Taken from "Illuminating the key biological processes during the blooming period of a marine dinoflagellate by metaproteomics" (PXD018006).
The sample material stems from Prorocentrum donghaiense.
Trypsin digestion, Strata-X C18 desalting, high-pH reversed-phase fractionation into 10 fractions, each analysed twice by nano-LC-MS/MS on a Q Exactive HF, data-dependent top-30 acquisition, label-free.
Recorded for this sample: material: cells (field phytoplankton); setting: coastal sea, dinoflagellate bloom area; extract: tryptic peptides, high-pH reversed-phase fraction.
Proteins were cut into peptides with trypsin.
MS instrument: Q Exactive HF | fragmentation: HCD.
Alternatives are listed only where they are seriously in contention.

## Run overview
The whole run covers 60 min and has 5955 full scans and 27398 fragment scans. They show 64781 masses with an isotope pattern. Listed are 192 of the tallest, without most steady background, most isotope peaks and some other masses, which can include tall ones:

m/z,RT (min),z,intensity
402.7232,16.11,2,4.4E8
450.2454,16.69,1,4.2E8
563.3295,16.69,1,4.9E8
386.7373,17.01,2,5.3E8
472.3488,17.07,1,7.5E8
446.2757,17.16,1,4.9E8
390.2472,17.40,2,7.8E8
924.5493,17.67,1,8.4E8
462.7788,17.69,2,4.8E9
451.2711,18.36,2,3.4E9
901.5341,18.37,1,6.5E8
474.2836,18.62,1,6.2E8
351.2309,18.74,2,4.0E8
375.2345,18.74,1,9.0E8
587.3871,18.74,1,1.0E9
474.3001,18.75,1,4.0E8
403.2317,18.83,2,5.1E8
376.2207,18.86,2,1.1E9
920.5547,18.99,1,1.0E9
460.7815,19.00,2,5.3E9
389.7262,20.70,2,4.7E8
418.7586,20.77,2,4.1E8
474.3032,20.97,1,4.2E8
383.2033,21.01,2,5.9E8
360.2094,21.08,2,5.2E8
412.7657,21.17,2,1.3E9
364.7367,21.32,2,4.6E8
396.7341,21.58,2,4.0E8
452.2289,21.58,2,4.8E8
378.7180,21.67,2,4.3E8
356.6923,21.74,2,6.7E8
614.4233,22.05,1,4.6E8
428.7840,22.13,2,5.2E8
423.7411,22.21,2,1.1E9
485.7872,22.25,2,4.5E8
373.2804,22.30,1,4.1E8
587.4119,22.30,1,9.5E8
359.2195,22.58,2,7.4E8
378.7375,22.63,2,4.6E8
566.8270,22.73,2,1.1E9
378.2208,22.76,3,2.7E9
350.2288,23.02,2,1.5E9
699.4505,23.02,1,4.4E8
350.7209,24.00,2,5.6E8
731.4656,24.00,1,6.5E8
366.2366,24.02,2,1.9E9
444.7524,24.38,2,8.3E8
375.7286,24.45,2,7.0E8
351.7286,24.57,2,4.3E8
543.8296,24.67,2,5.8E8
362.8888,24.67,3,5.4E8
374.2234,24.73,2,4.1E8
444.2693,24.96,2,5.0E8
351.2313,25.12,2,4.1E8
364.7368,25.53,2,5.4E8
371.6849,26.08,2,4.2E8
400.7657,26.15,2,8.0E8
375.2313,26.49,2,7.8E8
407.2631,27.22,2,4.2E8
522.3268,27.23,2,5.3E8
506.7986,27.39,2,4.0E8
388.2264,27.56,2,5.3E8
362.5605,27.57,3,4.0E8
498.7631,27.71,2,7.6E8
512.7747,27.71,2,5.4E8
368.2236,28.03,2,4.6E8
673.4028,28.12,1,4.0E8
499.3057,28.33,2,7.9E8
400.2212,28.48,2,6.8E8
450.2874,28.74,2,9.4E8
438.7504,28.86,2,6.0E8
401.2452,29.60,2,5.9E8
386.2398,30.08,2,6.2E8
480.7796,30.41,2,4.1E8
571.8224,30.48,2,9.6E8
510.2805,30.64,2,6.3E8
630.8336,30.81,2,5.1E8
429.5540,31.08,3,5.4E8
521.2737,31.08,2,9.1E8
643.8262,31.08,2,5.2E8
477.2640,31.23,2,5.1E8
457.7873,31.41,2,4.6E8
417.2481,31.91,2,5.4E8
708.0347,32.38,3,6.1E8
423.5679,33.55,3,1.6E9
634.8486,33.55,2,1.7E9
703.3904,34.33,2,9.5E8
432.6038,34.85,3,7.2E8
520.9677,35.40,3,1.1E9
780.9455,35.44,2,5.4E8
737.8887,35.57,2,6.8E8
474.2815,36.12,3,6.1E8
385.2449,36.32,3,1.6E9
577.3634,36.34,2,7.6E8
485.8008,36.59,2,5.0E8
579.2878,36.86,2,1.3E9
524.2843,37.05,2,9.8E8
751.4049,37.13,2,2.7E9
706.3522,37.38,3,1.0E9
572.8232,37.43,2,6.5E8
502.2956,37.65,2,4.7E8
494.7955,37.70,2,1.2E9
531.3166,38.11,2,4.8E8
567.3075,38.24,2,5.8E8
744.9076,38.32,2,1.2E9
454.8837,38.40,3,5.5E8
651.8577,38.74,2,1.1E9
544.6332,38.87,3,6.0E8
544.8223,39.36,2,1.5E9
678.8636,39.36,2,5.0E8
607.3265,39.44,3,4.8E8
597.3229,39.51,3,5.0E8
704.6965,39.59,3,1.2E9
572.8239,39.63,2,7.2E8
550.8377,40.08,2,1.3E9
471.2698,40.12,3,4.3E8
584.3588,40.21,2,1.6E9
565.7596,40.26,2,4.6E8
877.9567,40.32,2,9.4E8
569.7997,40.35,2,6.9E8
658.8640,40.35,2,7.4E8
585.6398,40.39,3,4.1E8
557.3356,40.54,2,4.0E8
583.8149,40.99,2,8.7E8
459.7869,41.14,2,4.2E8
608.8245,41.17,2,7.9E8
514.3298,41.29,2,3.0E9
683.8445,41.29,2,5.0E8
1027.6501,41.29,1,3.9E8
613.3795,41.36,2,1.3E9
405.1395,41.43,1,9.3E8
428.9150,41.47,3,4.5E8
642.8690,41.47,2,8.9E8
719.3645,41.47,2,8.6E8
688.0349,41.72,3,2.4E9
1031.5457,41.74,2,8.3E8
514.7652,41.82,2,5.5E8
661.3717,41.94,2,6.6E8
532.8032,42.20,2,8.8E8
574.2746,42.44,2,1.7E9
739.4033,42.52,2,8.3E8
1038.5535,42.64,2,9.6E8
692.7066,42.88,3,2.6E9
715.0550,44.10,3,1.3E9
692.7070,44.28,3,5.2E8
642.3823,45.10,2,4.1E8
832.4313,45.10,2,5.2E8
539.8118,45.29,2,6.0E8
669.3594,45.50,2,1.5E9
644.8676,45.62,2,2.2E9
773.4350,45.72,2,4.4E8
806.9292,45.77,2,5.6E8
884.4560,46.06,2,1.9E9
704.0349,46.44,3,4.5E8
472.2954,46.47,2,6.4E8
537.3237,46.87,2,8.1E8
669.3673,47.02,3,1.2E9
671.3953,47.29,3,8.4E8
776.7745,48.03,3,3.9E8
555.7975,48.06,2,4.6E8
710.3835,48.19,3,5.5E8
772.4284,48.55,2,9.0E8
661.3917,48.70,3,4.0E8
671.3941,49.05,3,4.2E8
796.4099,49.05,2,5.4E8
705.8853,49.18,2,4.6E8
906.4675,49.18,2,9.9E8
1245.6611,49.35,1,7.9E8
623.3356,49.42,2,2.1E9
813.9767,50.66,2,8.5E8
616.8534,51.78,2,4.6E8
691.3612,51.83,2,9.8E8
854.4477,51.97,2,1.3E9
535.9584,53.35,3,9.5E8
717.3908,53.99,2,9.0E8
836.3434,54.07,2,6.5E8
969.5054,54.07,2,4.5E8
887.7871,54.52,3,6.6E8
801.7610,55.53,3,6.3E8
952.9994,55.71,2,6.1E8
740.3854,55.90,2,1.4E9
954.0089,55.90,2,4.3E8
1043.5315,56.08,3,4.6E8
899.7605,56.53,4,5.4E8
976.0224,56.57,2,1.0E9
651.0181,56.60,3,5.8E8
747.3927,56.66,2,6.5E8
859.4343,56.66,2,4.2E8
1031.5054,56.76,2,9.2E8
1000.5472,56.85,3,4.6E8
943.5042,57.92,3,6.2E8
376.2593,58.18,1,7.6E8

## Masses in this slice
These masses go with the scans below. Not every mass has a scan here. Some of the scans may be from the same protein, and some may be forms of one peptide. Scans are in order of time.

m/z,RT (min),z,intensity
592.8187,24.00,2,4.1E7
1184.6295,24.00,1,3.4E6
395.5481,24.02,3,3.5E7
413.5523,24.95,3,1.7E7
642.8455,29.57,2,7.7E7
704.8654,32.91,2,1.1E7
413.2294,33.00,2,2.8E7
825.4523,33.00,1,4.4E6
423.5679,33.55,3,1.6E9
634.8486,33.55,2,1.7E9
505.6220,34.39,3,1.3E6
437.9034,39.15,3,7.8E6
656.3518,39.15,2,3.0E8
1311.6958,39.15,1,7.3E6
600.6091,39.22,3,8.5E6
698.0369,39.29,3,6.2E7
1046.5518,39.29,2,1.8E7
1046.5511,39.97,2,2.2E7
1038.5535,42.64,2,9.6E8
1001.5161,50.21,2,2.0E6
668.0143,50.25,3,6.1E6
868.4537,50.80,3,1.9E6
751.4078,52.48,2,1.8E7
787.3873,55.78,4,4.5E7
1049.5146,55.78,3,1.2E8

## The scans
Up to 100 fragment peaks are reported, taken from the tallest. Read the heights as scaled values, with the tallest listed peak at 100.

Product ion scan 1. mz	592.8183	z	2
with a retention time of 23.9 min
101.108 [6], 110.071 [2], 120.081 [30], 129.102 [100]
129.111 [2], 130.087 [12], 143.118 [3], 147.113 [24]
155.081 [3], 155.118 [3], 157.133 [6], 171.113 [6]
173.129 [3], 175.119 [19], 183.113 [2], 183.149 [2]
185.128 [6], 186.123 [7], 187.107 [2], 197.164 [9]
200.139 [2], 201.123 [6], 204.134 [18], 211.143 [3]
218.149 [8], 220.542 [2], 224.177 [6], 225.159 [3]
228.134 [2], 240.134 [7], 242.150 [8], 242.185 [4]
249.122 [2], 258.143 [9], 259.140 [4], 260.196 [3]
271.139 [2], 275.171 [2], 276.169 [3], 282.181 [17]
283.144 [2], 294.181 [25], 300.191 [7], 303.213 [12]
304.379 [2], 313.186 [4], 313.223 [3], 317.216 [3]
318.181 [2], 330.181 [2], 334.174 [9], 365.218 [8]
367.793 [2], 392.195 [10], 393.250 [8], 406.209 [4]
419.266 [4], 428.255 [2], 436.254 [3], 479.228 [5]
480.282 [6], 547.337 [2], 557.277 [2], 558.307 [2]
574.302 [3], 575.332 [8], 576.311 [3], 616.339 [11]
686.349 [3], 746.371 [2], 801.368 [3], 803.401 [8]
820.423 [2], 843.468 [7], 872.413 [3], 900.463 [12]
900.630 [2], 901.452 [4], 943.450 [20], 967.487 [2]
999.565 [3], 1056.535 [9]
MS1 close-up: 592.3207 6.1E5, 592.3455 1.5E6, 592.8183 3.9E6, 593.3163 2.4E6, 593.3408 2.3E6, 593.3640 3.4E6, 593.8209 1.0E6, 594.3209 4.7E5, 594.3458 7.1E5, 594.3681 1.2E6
Matches:
- KLAADSYAFAK - 99%
Source protein: Peridinin-chlorophyll a-binding protein (PCP, A0A2U8YM09, Prorocentrum donghaiense)
Marked peaks: 147.113 (y1); 218.149 (y2); 365.218 (y3); 436.254 (y4); 686.349 (y6); 872.413 (y8); 943.450 (y9); 1056.535 (y10); 242.185 (b2); 313.223 (b3); 820.423 (b8); 967.487 (b9); 129.102 (y1-H2O); 130.087 (y1-NH3); 200.139 (y2-H2O); 201.123 (y2-NH3); 224.177 (b2-H2O); 225.159 (b2-NH3); 101.108 (a1); 120.081 (imm(F))

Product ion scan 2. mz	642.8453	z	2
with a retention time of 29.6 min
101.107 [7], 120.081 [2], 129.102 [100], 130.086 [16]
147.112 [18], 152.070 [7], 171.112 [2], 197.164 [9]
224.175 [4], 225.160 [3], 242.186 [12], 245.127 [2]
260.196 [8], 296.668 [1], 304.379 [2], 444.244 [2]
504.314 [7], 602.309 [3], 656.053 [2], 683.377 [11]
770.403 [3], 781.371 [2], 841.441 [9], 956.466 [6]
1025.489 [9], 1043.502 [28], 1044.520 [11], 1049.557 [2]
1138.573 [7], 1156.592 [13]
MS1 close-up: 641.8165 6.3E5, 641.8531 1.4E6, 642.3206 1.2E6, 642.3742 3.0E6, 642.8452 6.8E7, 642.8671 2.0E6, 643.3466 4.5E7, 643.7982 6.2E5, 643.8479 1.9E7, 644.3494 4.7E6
Matches: no reliable match

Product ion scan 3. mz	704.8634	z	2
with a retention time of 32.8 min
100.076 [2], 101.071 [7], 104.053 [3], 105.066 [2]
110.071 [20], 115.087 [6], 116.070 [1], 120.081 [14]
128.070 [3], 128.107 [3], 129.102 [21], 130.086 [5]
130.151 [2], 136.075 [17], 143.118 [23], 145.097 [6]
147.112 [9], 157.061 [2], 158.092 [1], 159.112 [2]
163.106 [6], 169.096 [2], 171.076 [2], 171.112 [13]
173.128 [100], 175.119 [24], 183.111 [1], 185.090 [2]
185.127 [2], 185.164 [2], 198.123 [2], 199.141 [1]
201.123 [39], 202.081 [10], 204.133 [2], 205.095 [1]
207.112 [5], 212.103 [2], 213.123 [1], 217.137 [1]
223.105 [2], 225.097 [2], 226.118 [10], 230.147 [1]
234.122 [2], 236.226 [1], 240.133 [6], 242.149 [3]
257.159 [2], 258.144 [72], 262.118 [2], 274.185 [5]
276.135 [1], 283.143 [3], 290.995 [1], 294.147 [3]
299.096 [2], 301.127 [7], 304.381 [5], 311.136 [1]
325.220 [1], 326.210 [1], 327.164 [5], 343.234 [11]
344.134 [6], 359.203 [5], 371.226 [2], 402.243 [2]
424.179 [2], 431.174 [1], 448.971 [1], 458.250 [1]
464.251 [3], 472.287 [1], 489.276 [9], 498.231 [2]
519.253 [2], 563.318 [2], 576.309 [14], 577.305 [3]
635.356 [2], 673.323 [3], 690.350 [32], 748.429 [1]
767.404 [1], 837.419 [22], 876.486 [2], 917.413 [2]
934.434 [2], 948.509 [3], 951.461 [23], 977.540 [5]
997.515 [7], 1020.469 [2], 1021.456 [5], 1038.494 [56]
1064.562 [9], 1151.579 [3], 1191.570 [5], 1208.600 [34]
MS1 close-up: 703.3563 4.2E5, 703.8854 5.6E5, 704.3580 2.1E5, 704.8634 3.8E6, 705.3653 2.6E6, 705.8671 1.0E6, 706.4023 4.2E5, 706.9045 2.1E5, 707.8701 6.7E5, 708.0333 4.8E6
Matches:
- SIGLSNFNSSQVR - 99%
Source protein: NADP-dependent oxidoreductase domain-containing protein (PCOR1329_LOCUS72165, A0ABN9X3A0, Prorocentrum cordatum)
Marked peaks: 175.119 (y1); 274.185 (y2); 402.243 (y3); 489.276 (y4); 576.309 (y5); 690.350 (y6); 837.419 (y7); 951.461 (y8); 1038.494 (y9); 1151.579 (y10); 1208.600 (y11); 201.123 (b2); 258.144 (b3); 371.226 (b4); 158.092 (y1-NH3); 257.159 (y2-NH3); 673.323 (y6-NH3); 934.434 (y8-NH3); 1191.570 (y11-NH3); 183.111 (b2-H2O); 240.133 (b3-H2O); 173.128 (a2); 230.147 (a3); 343.234 (a4); 143.118 (int(IG-CO)); 171.112 (int(IG)); 202.081 (int(SN)); 234.122 (int(NF-CO)); 262.118 (int(NF)); 101.071 (imm(Q)); 120.081 (imm(F))

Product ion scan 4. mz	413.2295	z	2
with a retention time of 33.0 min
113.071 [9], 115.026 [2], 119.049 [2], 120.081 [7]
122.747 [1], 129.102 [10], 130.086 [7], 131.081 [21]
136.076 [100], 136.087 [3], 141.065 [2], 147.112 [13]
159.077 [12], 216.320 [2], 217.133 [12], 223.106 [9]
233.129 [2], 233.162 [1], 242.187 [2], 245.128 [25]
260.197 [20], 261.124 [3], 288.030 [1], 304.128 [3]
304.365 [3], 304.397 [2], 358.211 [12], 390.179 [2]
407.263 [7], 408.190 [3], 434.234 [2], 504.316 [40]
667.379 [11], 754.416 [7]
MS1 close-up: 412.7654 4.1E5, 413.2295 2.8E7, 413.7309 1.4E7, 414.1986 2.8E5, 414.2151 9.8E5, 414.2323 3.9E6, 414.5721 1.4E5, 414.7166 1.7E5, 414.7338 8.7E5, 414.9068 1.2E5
Matches:
- ASYPFLK - 99%
Source protein: Peridinin-chlorophyll a-binding protein (PCP, A0A2U8YM09, Prorocentrum donghaiense)
Marked peaks: 147.112 (y1); 260.197 (y2); 407.263 (y3); 504.316 (y4); 667.379 (y5); 754.416 (y6); 159.077 (b2); 129.102 (y1-H2O); 130.086 (y1-NH3); 242.187 (y2-H2O); 141.065 (b2-H2O); 304.128 (b3-H2O); 131.081 (a2); 217.133 (int(PF-CO)); 233.129 (int(YP-CO)); 245.128 (int(PF)); 261.124 (int(YP)); 358.211 (int(PFL)); 408.190 (int(YPF)); 120.081 (imm(F)); 136.076 (imm(Y))

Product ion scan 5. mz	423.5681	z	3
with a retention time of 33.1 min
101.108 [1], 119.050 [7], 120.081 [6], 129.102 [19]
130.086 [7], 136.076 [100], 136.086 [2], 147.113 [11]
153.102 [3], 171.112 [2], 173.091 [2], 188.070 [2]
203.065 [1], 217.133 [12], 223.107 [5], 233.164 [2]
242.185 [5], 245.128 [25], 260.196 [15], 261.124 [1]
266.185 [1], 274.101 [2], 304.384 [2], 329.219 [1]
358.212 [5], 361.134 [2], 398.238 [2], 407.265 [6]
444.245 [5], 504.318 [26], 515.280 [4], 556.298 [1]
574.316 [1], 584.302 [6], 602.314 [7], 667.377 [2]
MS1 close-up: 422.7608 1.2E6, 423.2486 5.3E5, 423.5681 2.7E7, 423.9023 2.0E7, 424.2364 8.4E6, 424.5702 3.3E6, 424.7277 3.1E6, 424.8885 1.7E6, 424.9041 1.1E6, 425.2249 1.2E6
Against scan 4, the neutral mass is about 443.24 Da heavier. The peaks in common include that scan's y1, y2, y3, y4 and y5. Moved by the same mass: scan 4's b2 to 602.314 (b6 here).
Matches:
- KLSDASYPFLK - 99%
Source protein: Peridinin-chlorophyll a-binding protein (PCP, A0A2U8YM09, Prorocentrum donghaiense)
Marked peaks: 147.113 (y1); 260.196 (y2); 407.265 (y3); 504.318 (y4); 667.377 (y5); 242.185 (b2); 329.219 (b3); 444.245 (b4); 515.280 (b5); 602.314 (b6); 129.102 (y1-H2O); 130.086 (y1-NH3); 584.302 (b6-H2O); 101.108 (a1); 574.316 (a6); 203.065 (int(SD)); 217.133 (int(PF-CO)); 245.128 (int(PF)); 261.124 (int(YP)); 274.101 (int(SDA)); 358.212 (int(PFL)); 361.134 (int(SDAS)); 120.081 (imm(F)); 136.076 (imm(Y))

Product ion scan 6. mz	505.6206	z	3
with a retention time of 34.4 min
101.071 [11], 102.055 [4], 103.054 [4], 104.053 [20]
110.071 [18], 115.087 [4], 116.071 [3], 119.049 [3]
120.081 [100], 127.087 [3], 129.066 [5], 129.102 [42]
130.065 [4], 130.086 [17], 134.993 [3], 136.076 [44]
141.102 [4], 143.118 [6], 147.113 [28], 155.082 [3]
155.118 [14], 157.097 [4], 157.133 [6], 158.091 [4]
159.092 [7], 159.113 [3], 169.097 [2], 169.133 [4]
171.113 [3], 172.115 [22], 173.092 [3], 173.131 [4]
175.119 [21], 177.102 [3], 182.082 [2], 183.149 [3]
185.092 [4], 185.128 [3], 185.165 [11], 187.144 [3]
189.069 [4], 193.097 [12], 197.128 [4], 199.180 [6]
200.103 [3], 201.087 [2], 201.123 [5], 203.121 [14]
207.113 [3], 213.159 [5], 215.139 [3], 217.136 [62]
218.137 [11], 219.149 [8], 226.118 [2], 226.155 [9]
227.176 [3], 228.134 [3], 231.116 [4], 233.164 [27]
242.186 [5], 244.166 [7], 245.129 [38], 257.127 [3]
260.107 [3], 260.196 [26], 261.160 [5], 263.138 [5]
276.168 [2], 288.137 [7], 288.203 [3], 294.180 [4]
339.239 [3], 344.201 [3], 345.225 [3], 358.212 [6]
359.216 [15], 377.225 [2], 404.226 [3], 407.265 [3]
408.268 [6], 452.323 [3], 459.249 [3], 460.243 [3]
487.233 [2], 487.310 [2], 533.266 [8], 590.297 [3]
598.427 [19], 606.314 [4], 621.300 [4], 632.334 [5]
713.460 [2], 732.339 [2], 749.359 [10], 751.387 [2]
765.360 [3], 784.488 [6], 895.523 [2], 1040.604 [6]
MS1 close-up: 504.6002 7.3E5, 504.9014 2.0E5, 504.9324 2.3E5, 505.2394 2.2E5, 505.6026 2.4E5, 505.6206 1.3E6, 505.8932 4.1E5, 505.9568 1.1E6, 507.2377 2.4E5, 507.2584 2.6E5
Matches:
- MIVMGAQADPKLLK - 95%
Source protein: Peridinin-chlorophyll a-binding protein (PCP, A0A2U8YM09, Prorocentrum donghaiense)
Marked peaks: 147.113 (y1); 260.196 (y2); 187.144 (y3²⁺); 598.427 (y5); 713.460 (y6); 784.488 (y7); 1040.604 (y10); 245.129 (b2); 344.201 (b3); 129.102 (y1-H2O); 130.086 (y1-NH3); 242.186 (y2-H2O); 895.523 (y8-NH3); 217.136 (a2); 260.107 (int(MGA)); 288.137 (int(VMG)); 339.239 (int(PKL)); 452.323 (int(PKLL)); 101.071 (imm(Q)); 104.053 (imm(M))

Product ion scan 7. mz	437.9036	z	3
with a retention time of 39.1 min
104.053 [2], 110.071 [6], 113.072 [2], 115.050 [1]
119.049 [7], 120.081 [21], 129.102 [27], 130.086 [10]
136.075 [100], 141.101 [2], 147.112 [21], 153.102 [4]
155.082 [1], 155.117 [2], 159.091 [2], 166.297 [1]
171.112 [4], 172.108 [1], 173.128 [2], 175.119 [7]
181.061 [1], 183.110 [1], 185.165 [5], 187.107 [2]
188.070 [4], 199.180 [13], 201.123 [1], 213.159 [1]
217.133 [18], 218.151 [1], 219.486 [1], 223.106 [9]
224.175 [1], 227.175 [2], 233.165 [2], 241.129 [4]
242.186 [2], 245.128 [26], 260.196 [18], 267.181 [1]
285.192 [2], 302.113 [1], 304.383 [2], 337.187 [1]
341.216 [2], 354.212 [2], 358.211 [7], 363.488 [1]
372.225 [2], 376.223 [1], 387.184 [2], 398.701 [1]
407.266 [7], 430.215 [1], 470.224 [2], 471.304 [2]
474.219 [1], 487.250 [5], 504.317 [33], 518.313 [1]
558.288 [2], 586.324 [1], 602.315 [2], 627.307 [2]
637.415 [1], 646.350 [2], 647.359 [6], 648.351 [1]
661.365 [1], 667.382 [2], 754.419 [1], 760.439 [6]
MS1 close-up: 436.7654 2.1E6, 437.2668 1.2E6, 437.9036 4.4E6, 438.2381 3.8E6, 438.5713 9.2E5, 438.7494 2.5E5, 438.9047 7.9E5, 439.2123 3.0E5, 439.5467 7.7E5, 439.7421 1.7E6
Relative to scan 5, this peptide measures about 43.01 Da heavier. Recurring here: scan 5's y1, y2, y3, y4 and y5. Shifted by that mass: scan 5's b2 to 285.192, b3 to 372.225, b4 to 487.250, b5 to 558.288.
Matches:
- [+43.0058]-KLSDASYPFLK - 85%
- K[+43.0058]LSDASYPFLK - 5%
Source protein: Peridinin-chlorophyll a-binding protein (PCP, A0A2U8YM09, Prorocentrum donghaiense)
Marked peaks (best match): 147.112 (y1); 260.196 (y2); 407.266 (y3); 504.317 (y4); 667.382 (y5); 754.419 (y6); 172.108 (b1); 285.192 (b2); 372.225 (b3); 487.250 (b4); 558.288 (b5); 129.102 (y1-H2O); 130.086 (y1-NH3); 242.186 (y2-H2O); 267.181 (b2-H2O); 354.212 (b3-H2O); 470.224 (b4-NH3); 627.307 (b6-H2O); 173.128 (int(LS-CO)); 201.123 (int(LS)); 217.133 (int(PF-CO)); 245.128 (int(PF)); 358.211 (int(PFL)); 387.184 (int(LSDA)); 120.081 (imm(F)); 136.075 (imm(Y))

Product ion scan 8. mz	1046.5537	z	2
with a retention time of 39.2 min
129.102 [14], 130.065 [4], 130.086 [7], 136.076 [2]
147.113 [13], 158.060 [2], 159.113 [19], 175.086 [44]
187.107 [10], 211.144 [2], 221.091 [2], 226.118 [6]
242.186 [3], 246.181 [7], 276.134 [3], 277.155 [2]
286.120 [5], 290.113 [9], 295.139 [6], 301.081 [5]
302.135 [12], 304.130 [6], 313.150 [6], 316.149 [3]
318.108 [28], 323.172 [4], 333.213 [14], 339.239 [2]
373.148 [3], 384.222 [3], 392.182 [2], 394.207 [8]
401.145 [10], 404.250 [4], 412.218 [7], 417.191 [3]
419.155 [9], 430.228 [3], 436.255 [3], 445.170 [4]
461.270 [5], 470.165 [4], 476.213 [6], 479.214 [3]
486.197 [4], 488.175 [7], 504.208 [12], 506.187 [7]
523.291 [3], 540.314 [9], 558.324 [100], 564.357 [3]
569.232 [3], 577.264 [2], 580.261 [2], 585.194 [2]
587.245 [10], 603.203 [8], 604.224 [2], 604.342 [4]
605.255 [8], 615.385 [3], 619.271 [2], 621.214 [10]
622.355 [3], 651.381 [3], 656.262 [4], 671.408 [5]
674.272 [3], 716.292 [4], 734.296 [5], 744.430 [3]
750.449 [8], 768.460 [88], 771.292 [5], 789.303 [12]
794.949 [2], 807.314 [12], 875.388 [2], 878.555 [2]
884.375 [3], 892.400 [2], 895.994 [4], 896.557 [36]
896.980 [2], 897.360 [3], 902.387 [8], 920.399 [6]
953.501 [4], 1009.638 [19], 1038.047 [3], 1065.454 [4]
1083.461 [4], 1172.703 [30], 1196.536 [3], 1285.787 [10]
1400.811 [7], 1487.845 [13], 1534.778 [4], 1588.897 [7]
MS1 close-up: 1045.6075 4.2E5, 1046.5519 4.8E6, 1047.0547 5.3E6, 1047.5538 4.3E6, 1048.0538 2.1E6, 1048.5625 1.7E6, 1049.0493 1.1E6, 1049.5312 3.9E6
Matches:
- SVDW[+31.9898]TSDIFIKPLPGVSAK - 85%
Source protein: Peridinin-chlorophyll a-binding protein (PCP, A0A2U8YM09, Prorocentrum donghaiense)
Marked peaks: 147.113 (y1); 404.250 (y4); 461.270 (y5); 558.324 (y6); 671.408 (y7); 768.460 (y8); 896.557 (y9); 1009.638 (y10); 895.994 (y16²⁺); 953.501 (y17²⁺); 187.107 (b2); 302.135 (b3); 1083.461 (b9); 1196.536 (b10); 1534.778 (b13); 129.102 (y1-H2O); 130.086 (y1-NH3); 540.314 (y6-H2O); 750.449 (y8-H2O); 1065.454 (b9-H2O); 159.113 (a2); 211.144 (int(PL)); 242.186 (int(IK)); 316.149 (int(SDI)); 339.239 (int(IKP)); 412.218 (int(PGVSA))

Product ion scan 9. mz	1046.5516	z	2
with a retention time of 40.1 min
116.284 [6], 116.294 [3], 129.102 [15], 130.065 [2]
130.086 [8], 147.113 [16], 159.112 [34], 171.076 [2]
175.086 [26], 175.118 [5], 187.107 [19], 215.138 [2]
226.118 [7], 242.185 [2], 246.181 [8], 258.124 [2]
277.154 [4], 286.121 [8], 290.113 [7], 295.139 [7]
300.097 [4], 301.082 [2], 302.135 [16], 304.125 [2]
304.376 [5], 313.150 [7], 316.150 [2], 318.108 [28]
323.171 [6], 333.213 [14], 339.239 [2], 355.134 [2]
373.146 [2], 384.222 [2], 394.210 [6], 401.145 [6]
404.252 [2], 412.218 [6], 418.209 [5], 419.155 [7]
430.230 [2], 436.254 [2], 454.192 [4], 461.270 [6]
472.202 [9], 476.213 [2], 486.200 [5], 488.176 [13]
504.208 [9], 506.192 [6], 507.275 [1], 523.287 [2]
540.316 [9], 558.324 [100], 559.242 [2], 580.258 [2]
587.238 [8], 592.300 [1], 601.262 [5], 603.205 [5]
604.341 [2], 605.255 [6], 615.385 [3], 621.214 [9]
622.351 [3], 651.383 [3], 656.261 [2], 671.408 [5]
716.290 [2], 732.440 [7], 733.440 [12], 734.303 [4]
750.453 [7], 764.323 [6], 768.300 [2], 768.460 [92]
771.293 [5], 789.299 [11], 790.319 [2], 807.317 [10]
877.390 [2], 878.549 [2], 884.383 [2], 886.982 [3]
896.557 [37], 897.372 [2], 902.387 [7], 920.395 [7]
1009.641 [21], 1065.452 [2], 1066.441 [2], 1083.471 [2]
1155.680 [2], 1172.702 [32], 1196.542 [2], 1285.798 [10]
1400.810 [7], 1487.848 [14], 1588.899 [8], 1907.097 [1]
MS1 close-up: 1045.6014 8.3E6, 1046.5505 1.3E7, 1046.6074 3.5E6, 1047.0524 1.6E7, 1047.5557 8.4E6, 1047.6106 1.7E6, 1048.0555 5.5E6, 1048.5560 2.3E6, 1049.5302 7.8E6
The same precursor as scan 8. The peaks in common include that scan's y1, y4, y5, y6, y7, y8, y9 and y10.
Matches:
- SVDW[+31.9898]TSDIFIKPLPGVSAK - 80%
Source protein: Peridinin-chlorophyll a-binding protein (PCP, A0A2U8YM09, Prorocentrum donghaiense), if the peptide is right
Marked peaks: 147.113 (y1); 404.252 (y4); 461.270 (y5); 558.324 (y6); 671.408 (y7); 768.460 (y8); 896.557 (y9); 1009.641 (y10); 187.107 (b2); 302.135 (b3); 1083.471 (b9); 1196.542 (b10); 129.102 (y1-H2O); 130.086 (y1-NH3); 540.316 (y6-H2O); 750.453 (y8-H2O); 878.549 (y9-H2O); 886.982 (y16-H2O²⁺); 1065.452 (b9-H2O); 159.112 (a2); 242.185 (int(IK)); 316.150 (int(SDI)); 339.239 (int(IKP)); 412.218 (int(PGVSA))

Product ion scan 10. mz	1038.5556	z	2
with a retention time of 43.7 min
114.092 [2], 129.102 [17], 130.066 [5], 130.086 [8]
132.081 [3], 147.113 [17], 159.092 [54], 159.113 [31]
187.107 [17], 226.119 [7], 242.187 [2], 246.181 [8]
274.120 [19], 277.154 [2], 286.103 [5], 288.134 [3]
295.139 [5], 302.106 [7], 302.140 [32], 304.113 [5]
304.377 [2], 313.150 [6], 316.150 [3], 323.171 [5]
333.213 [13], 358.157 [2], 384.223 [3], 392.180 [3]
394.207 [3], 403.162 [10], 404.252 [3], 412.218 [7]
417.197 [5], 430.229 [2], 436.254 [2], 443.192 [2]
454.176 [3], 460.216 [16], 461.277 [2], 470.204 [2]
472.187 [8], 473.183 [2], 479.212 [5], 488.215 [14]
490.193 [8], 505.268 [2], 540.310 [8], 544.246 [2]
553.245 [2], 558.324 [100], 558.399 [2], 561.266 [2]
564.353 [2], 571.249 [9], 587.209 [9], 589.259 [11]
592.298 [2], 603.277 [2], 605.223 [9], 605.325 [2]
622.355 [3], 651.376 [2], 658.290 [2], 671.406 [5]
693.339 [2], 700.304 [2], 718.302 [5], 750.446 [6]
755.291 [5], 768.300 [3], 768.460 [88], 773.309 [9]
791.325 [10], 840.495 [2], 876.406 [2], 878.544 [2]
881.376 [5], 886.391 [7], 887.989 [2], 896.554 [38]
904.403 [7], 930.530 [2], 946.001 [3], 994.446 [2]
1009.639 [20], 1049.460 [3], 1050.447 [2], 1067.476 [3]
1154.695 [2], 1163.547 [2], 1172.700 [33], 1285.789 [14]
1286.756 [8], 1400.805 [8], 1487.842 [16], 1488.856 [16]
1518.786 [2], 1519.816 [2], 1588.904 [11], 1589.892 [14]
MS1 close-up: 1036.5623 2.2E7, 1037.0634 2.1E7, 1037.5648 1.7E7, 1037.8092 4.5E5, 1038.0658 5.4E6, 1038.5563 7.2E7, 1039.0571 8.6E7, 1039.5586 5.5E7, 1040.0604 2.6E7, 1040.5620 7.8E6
Matches: no reliable match

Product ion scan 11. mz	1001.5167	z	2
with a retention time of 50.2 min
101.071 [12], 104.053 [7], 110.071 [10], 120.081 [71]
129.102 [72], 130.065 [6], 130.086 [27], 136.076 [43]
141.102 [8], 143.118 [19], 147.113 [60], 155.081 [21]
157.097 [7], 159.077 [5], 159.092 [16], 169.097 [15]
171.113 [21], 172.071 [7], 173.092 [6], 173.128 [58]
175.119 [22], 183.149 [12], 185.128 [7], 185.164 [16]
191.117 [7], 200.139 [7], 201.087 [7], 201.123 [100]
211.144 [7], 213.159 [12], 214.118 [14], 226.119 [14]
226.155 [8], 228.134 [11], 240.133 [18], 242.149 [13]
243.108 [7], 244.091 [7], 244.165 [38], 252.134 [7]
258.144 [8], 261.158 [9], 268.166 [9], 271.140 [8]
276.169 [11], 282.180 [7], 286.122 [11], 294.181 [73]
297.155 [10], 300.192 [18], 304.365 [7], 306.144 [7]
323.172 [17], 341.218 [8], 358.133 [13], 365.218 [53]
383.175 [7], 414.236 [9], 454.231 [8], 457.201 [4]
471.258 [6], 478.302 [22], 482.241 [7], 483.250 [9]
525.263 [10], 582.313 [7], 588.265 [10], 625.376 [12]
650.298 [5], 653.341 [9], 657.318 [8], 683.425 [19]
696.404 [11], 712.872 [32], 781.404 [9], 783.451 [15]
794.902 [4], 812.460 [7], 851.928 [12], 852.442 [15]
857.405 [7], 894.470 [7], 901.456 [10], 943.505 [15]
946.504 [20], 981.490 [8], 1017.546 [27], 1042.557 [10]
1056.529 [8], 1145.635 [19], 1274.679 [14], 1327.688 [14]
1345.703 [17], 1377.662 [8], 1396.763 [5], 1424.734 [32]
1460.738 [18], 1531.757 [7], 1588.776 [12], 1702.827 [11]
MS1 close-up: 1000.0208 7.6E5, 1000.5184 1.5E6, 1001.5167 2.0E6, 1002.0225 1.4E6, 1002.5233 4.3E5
Matches:
- SLVNGADAEKAYSAFLAFK - 99%
Source protein: Peridinin-chlorophyll a-binding protein (PCP, A0A2U8YM09, Prorocentrum donghaiense)
Marked peaks: 147.113 (y1); 294.181 (y2); 365.218 (y3); 478.302 (y4); 625.376 (y5); 696.404 (y6); 783.451 (y7); 946.504 (y8); 1017.546 (y9); 1145.635 (y10); 1274.679 (y11); 1345.703 (y12); 1460.738 (y13); 1531.757 (y14); 1588.776 (y15); 794.902 (y15²⁺); 1702.827 (y16); 851.928 (y16²⁺); 901.456 (y17²⁺); 201.123 (b2); 300.192 (b3); 414.236 (b4); 471.258 (b5); 657.318 (b7); 857.405 (b9); 1056.529 (b11); 1377.662 (b14); 129.102 (y1-H2O); 130.086 (y1-NH3); 276.169 (y2-H2O); 1327.688 (y12-H2O); 282.180 (b3-H2O); 454.231 (b5-NH3); 525.263 (b6-NH3); 173.128 (a2); 159.077 (int(SA)); 172.071 (int(NG)); 173.092 (int(AE-CO)); 185.128 (int(LA)); 185.164 (int(LV-CO)); 200.139 (int(KA)); 201.087 (int(AE)); 213.159 (int(LV)); 214.118 (int(VN)); 240.133 (int(EK-H2O)); 243.108 (int(NGA)); 244.091 (int(GAD)); 258.144 (int(EK)); 261.158 (int(FL)); 271.140 (int(VNG)); 306.144 (int(SAF)); 358.133 (int(NGAD)); 120.081 (imm(F)); 136.076 (imm(Y))

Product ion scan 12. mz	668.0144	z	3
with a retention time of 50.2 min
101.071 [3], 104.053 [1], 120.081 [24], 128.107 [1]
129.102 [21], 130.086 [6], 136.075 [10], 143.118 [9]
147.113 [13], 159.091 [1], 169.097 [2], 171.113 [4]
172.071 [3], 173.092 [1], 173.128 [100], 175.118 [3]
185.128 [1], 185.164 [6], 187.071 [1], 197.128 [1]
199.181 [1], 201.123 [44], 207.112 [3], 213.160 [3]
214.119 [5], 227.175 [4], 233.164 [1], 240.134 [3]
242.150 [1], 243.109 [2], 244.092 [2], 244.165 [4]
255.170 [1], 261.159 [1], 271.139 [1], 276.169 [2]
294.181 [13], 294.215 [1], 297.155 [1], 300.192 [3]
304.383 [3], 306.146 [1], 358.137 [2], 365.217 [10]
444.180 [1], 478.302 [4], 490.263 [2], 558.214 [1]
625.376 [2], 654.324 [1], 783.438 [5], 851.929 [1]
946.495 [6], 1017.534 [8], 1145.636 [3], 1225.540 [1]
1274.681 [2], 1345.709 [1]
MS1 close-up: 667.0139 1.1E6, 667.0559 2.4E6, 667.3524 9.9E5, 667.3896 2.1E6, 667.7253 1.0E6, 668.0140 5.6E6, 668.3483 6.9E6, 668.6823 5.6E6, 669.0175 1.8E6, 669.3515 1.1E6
The same neutral mass as scan 11, in a different charge state and at about the same time. Recurring here: that scan's y5, y7, y8, y9, y10, y11, y12 and y16²⁺.
Matches:
- SLVNGADAEKAYSAFLAFK - 99%
Source protein: Peridinin-chlorophyll a-binding protein (PCP, A0A2U8YM09, Prorocentrum donghaiense)
Marked peaks: 147.113 (y1); 294.181 (y2); 365.217 (y3); 478.302 (y4); 625.376 (y5); 783.438 (y7); 946.495 (y8); 1017.534 (y9); 1145.636 (y10); 1274.681 (y11); 1345.709 (y12); 851.929 (y16²⁺); 201.123 (b2); 300.192 (b3); 129.102 (y1-H2O); 130.086 (y1-NH3); 276.169 (y2-H2O); 173.128 (a2); 172.071 (int(NG)); 185.128 (int(LA)); 185.164 (int(LV-CO)); 187.071 (int(AD)); 213.160 (int(LV)); 214.119 (int(VN)); 233.164 (int(FL-CO)); 243.109 (int(NGA)); 244.092 (int(GAD)); 261.159 (int(FL)); 271.139 (int(VNG)); 306.146 (int(SAF)); 358.137 (int(NGAD)); 120.081 (imm(F)); 136.075 (imm(Y))

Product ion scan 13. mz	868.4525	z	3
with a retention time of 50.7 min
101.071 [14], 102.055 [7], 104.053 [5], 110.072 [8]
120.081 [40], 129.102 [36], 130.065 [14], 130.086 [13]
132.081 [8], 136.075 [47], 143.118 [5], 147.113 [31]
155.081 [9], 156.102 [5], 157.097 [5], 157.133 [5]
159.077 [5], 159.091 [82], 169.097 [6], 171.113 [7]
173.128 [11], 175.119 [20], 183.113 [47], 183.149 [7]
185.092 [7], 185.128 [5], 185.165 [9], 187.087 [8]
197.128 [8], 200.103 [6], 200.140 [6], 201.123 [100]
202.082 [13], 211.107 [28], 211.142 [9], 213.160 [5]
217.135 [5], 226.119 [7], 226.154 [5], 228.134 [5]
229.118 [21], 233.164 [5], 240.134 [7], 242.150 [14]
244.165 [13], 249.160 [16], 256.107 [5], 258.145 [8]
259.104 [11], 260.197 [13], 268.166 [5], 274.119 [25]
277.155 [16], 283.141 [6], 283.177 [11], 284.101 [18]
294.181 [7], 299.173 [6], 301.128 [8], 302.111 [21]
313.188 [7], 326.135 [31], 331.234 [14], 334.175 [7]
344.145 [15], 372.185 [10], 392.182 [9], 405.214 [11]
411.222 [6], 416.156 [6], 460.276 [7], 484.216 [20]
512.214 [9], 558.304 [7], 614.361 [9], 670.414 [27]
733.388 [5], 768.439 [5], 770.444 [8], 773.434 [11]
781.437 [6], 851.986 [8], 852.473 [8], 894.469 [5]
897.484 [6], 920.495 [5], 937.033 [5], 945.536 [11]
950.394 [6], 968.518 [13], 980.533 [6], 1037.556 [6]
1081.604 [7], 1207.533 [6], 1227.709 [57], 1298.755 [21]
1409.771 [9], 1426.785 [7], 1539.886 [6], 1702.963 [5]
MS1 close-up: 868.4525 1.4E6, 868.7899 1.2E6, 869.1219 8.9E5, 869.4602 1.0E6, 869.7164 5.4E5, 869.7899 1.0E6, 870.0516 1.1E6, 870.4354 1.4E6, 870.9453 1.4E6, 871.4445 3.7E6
Matches: no peptide assigned

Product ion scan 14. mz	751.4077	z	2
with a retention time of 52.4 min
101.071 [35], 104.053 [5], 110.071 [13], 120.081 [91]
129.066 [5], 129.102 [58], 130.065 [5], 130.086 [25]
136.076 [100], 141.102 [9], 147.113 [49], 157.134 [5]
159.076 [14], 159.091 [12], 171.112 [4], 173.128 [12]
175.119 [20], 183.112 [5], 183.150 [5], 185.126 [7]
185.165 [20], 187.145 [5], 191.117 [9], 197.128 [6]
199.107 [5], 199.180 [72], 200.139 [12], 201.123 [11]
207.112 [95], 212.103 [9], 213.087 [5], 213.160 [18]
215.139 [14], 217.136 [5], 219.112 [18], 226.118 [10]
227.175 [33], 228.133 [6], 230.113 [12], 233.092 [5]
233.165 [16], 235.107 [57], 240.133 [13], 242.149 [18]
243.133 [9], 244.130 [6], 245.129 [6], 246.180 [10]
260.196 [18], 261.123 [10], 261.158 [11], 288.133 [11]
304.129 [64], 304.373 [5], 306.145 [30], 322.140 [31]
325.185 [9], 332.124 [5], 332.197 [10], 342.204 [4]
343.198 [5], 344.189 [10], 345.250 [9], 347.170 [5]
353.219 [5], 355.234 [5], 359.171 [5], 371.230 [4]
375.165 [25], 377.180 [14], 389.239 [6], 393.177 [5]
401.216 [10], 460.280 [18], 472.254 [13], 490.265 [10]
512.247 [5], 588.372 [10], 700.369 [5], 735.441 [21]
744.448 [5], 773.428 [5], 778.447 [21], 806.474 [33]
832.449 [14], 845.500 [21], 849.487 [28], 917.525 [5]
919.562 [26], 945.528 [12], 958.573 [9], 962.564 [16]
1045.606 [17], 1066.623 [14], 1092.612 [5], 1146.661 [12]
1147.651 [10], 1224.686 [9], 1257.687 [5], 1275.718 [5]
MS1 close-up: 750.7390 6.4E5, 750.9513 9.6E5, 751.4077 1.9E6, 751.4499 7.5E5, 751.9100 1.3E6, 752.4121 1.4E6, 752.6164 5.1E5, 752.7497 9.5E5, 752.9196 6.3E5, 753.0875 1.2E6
Matches:
- AYSAFLAFK[+43.0058]DVVK - 85%
Source protein: Peridinin-chlorophyll a-binding protein (PCP, A0A2U8YM09, Prorocentrum donghaiense)
Marked peaks: 147.113 (y1); 246.180 (y2); 345.250 (y3); 460.280 (y4); 778.447 (y6); 849.487 (y7); 962.564 (y8); 235.107 (b2); 322.140 (b3); 393.177 (b4); 129.102 (y1-H2O); 130.086 (y1-NH3); 832.449 (y7-NH3); 1092.612 (y9-NH3); 304.129 (b3-H2O); 375.165 (b4-H2O); 207.112 (a2); 159.076 (int(SA)); 191.117 (int(AF-CO)); 219.112 (int(AF)); 233.165 (int(FL-CO)); 261.158 (int(FL)); 288.133 (int(SAF-H2O)); 306.145 (int(SAF)); 332.197 (int(AFL)); 120.081 (imm(F)); 136.076 (imm(Y))

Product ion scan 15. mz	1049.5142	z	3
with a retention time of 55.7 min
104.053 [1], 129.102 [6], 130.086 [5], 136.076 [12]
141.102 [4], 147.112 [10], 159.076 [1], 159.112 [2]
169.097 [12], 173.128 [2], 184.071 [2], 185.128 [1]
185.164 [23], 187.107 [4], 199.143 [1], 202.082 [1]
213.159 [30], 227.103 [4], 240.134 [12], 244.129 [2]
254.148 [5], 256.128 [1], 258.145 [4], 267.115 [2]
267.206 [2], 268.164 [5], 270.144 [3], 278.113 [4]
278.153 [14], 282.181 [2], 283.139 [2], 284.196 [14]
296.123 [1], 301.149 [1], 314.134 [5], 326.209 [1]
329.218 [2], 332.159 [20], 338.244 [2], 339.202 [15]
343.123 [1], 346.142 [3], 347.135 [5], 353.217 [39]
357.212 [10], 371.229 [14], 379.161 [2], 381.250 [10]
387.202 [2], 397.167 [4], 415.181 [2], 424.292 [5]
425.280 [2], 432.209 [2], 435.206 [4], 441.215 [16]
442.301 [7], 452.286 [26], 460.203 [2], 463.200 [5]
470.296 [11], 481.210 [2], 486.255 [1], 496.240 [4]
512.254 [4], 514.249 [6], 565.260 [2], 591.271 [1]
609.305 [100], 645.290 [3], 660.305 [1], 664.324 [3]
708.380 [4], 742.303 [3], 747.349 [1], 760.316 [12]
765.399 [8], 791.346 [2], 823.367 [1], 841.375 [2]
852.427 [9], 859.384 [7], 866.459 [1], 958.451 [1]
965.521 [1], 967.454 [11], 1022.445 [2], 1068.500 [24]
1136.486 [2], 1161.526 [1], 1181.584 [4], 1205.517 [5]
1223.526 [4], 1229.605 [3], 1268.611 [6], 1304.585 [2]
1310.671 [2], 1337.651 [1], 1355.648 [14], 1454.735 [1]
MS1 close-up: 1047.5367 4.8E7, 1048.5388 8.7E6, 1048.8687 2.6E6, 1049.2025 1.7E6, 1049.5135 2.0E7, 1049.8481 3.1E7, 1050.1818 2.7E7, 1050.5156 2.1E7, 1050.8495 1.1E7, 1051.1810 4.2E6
Matches:
- VIASVPESTVMDVYNSVSSITDSGVPAYMK - 99%
Source protein: Peridinin-chlorophyll a-binding protein (PCP, A0A2U8YM09, Prorocentrum donghaiense)
Marked peaks: 147.112 (y1); 278.153 (y2); 441.215 (y3); 512.254 (y4); 609.305 (y5); 708.380 (y6); 765.399 (y7); 852.427 (y8); 967.454 (y9); 1068.500 (y10); 1181.584 (y11); 1268.611 (y12); 1355.648 (y13); 213.159 (b2); 284.196 (b3); 371.229 (b4); 470.296 (b5); 1229.605 (b12); 129.102 (y1-H2O); 130.086 (y1-NH3); 353.217 (b4-H2O); 452.286 (b5-H2O); 866.459 (b9-H2O); 965.521 (b10-H2O); 1310.671 (b13-H2O); 185.164 (a2); 442.301 (a5); 141.102 (int(PA-CO)); 159.076 (int(AS)); 159.112 (int(SV-CO)); 169.097 (int(PA)); 184.071 (int(NS-H2O)); 185.128 (int(IA)); 187.107 (int(SV)); 202.082 (int(NS)); 227.103 (int(PE)); 240.134 (int(ASV-H2O)); 244.129 (int(SGV)); 254.148 (int(GVP)); 258.145 (int(ASV)); 268.164 (int(VPA)); 278.113 (int(YN)); 283.139 (int(NSV-H2O)); 296.123 (int(PES-H2O)); 301.149 (int(NSV)); 314.134 (int(PES)); 332.159 (int(PAY)); 346.142 (int(VMD)); 415.181 (int(PEST)); 463.200 (int(PAYM)); 514.249 (int(PESTV)); 645.290 (int(PESTVM)); 104.053 (imm(M)); 136.076 (imm(Y))

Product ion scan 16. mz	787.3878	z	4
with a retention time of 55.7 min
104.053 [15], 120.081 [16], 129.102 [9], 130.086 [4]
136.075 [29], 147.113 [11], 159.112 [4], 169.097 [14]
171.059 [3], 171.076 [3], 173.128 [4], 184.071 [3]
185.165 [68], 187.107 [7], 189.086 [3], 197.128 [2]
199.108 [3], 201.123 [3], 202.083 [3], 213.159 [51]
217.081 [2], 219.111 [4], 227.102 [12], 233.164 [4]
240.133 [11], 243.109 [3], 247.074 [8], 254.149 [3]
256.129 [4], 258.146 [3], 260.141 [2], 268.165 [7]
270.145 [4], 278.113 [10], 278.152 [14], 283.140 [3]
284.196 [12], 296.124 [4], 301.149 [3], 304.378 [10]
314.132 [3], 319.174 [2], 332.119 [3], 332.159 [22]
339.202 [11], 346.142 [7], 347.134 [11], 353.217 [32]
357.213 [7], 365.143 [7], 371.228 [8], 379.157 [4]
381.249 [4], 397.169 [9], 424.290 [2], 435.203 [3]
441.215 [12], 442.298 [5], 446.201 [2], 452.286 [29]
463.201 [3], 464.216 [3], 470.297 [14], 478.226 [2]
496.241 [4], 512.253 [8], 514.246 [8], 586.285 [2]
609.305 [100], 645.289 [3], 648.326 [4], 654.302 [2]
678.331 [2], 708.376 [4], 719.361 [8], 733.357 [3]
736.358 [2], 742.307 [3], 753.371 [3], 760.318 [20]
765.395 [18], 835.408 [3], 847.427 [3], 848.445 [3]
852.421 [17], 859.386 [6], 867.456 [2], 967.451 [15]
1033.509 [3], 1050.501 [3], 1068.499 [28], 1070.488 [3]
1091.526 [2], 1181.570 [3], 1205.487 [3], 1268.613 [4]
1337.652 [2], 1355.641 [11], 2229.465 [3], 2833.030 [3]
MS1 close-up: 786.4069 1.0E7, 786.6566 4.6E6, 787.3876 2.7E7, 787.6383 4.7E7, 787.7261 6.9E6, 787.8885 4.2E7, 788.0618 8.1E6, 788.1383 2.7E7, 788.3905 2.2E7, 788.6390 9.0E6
The same neutral mass as scan 15, at another charge and at about the same time. Recurring here: scan 15's y5, y6, y7, y8, y9, y10, y12 and y13.
Matches:
- VIASVPESTVMDVYNSVSSITDSGVPAYMK - 99%
Source protein: Peridinin-chlorophyll a-binding protein (PCP, A0A2U8YM09, Prorocentrum donghaiense)
Marked peaks: 147.113 (y1); 278.152 (y2); 441.215 (y3); 512.253 (y4); 609.305 (y5); 708.376 (y6); 765.395 (y7); 852.421 (y8); 967.451 (y9); 1068.499 (y10); 1268.613 (y12); 1355.641 (y13); 678.331 (y13²⁺); 213.159 (b2); 284.196 (b3); 371.228 (b4); 470.297 (b5); 129.102 (y1-H2O); 130.086 (y1-NH3); 260.141 (y2-H2O); 835.408 (y8-NH3); 1050.501 (y10-H2O); 1337.652 (y13-H2O); 353.217 (b4-H2O); 452.286 (b5-H2O); 185.165 (a2); 442.298 (a5); 159.112 (int(SV-CO)); 169.097 (int(PA)); 171.076 (int(ST-H2O)); 173.128 (int(TV-CO)); 184.071 (int(NS-H2O)); 187.107 (int(SV)); 189.086 (int(ST)); 197.128 (int(VP)); 199.108 (int(PE-CO)); 201.123 (int(TV)); 202.083 (int(NS)); 217.081 (int(ES)); 227.102 (int(PE)); 240.133 (int(ASV-H2O)); 247.074 (int(MD)); 254.149 (int(GVP)); 258.146 (int(ASV)); 268.165 (int(VPA)); 278.113 (int(YN)); 283.140 (int(NSV-H2O)); 296.124 (int(PES-H2O)); 301.149 (int(NSV)); 314.132 (int(PES)); 332.159 (int(PAY)); 346.142 (int(VMD)); 347.134 (int(YNS-H2O)); 365.143 (int(YNS)); 463.201 (int(PAYM)); 464.216 (int(VYNS)); 514.246 (int(PESTV)); 645.289 (int(PESTVM)); 104.053 (imm(M)); 136.075 (imm(Y))

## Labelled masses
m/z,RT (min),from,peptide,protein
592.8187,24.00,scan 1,KLAADSYAFAK,PCP
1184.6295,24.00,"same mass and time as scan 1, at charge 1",KLAADSYAFAK,PCP
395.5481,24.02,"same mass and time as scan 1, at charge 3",KLAADSYAFAK,PCP
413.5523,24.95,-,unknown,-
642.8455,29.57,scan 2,unknown,-
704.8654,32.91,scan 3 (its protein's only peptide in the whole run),SIGLSNFNSSQVR,NADP-dependent oxidoreductase domain-containing protein (A0ABN9X3A0) (rests on one peptide)
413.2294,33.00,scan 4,ASYPFLK,PCP
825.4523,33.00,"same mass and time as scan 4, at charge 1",ASYPFLK,PCP
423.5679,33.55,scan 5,KLSDASYPFLK,PCP
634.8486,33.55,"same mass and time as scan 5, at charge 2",KLSDASYPFLK,PCP
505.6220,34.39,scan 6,MIVMGAQADPKLLK,PCP
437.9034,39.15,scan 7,[+43.0058]-KLSDASYPFLK (site uncertain),PCP
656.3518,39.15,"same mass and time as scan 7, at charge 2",[+43.0058]-KLSDASYPFLK (site uncertain),PCP
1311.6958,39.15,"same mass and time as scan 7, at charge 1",[+43.0058]-KLSDASYPFLK (site uncertain),PCP
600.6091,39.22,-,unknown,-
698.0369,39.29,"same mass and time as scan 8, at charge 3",SVDW[+31.9898]TSDIFIKPLPGVSAK,PCP
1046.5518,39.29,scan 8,SVDW[+31.9898]TSDIFIKPLPGVSAK,PCP
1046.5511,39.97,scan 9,SVDW[+31.9898]TSDIFIKPLPGVSAK (uncertain),"PCP, if the peptide is right"
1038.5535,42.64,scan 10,unknown,-
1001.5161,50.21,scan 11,SLVNGADAEKAYSAFLAFK,PCP
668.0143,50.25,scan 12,SLVNGADAEKAYSAFLAFK,PCP
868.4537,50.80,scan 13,unknown,-
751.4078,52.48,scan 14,AYSAFLAFK[+43.0058]DVVK,PCP
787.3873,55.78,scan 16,VIASVPESTVMDVYNSVSSITDSGVPAYMK,PCP
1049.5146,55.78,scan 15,VIASVPESTVMDVYNSVSSITDSGVPAYMK,PCP

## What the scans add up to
- Scans 1, 4, 5, 6, 7, 8, 11, 12, 14, 15 and 16: 8 peptides of Peridinin-chlorophyll a-binding protein (PCP, A0A2U8YM09, Prorocentrum donghaiense). These scans cover residues 62-72, 100-113, 148-200 and 225-254 of its 365 residues. Scan 9 may belong here too.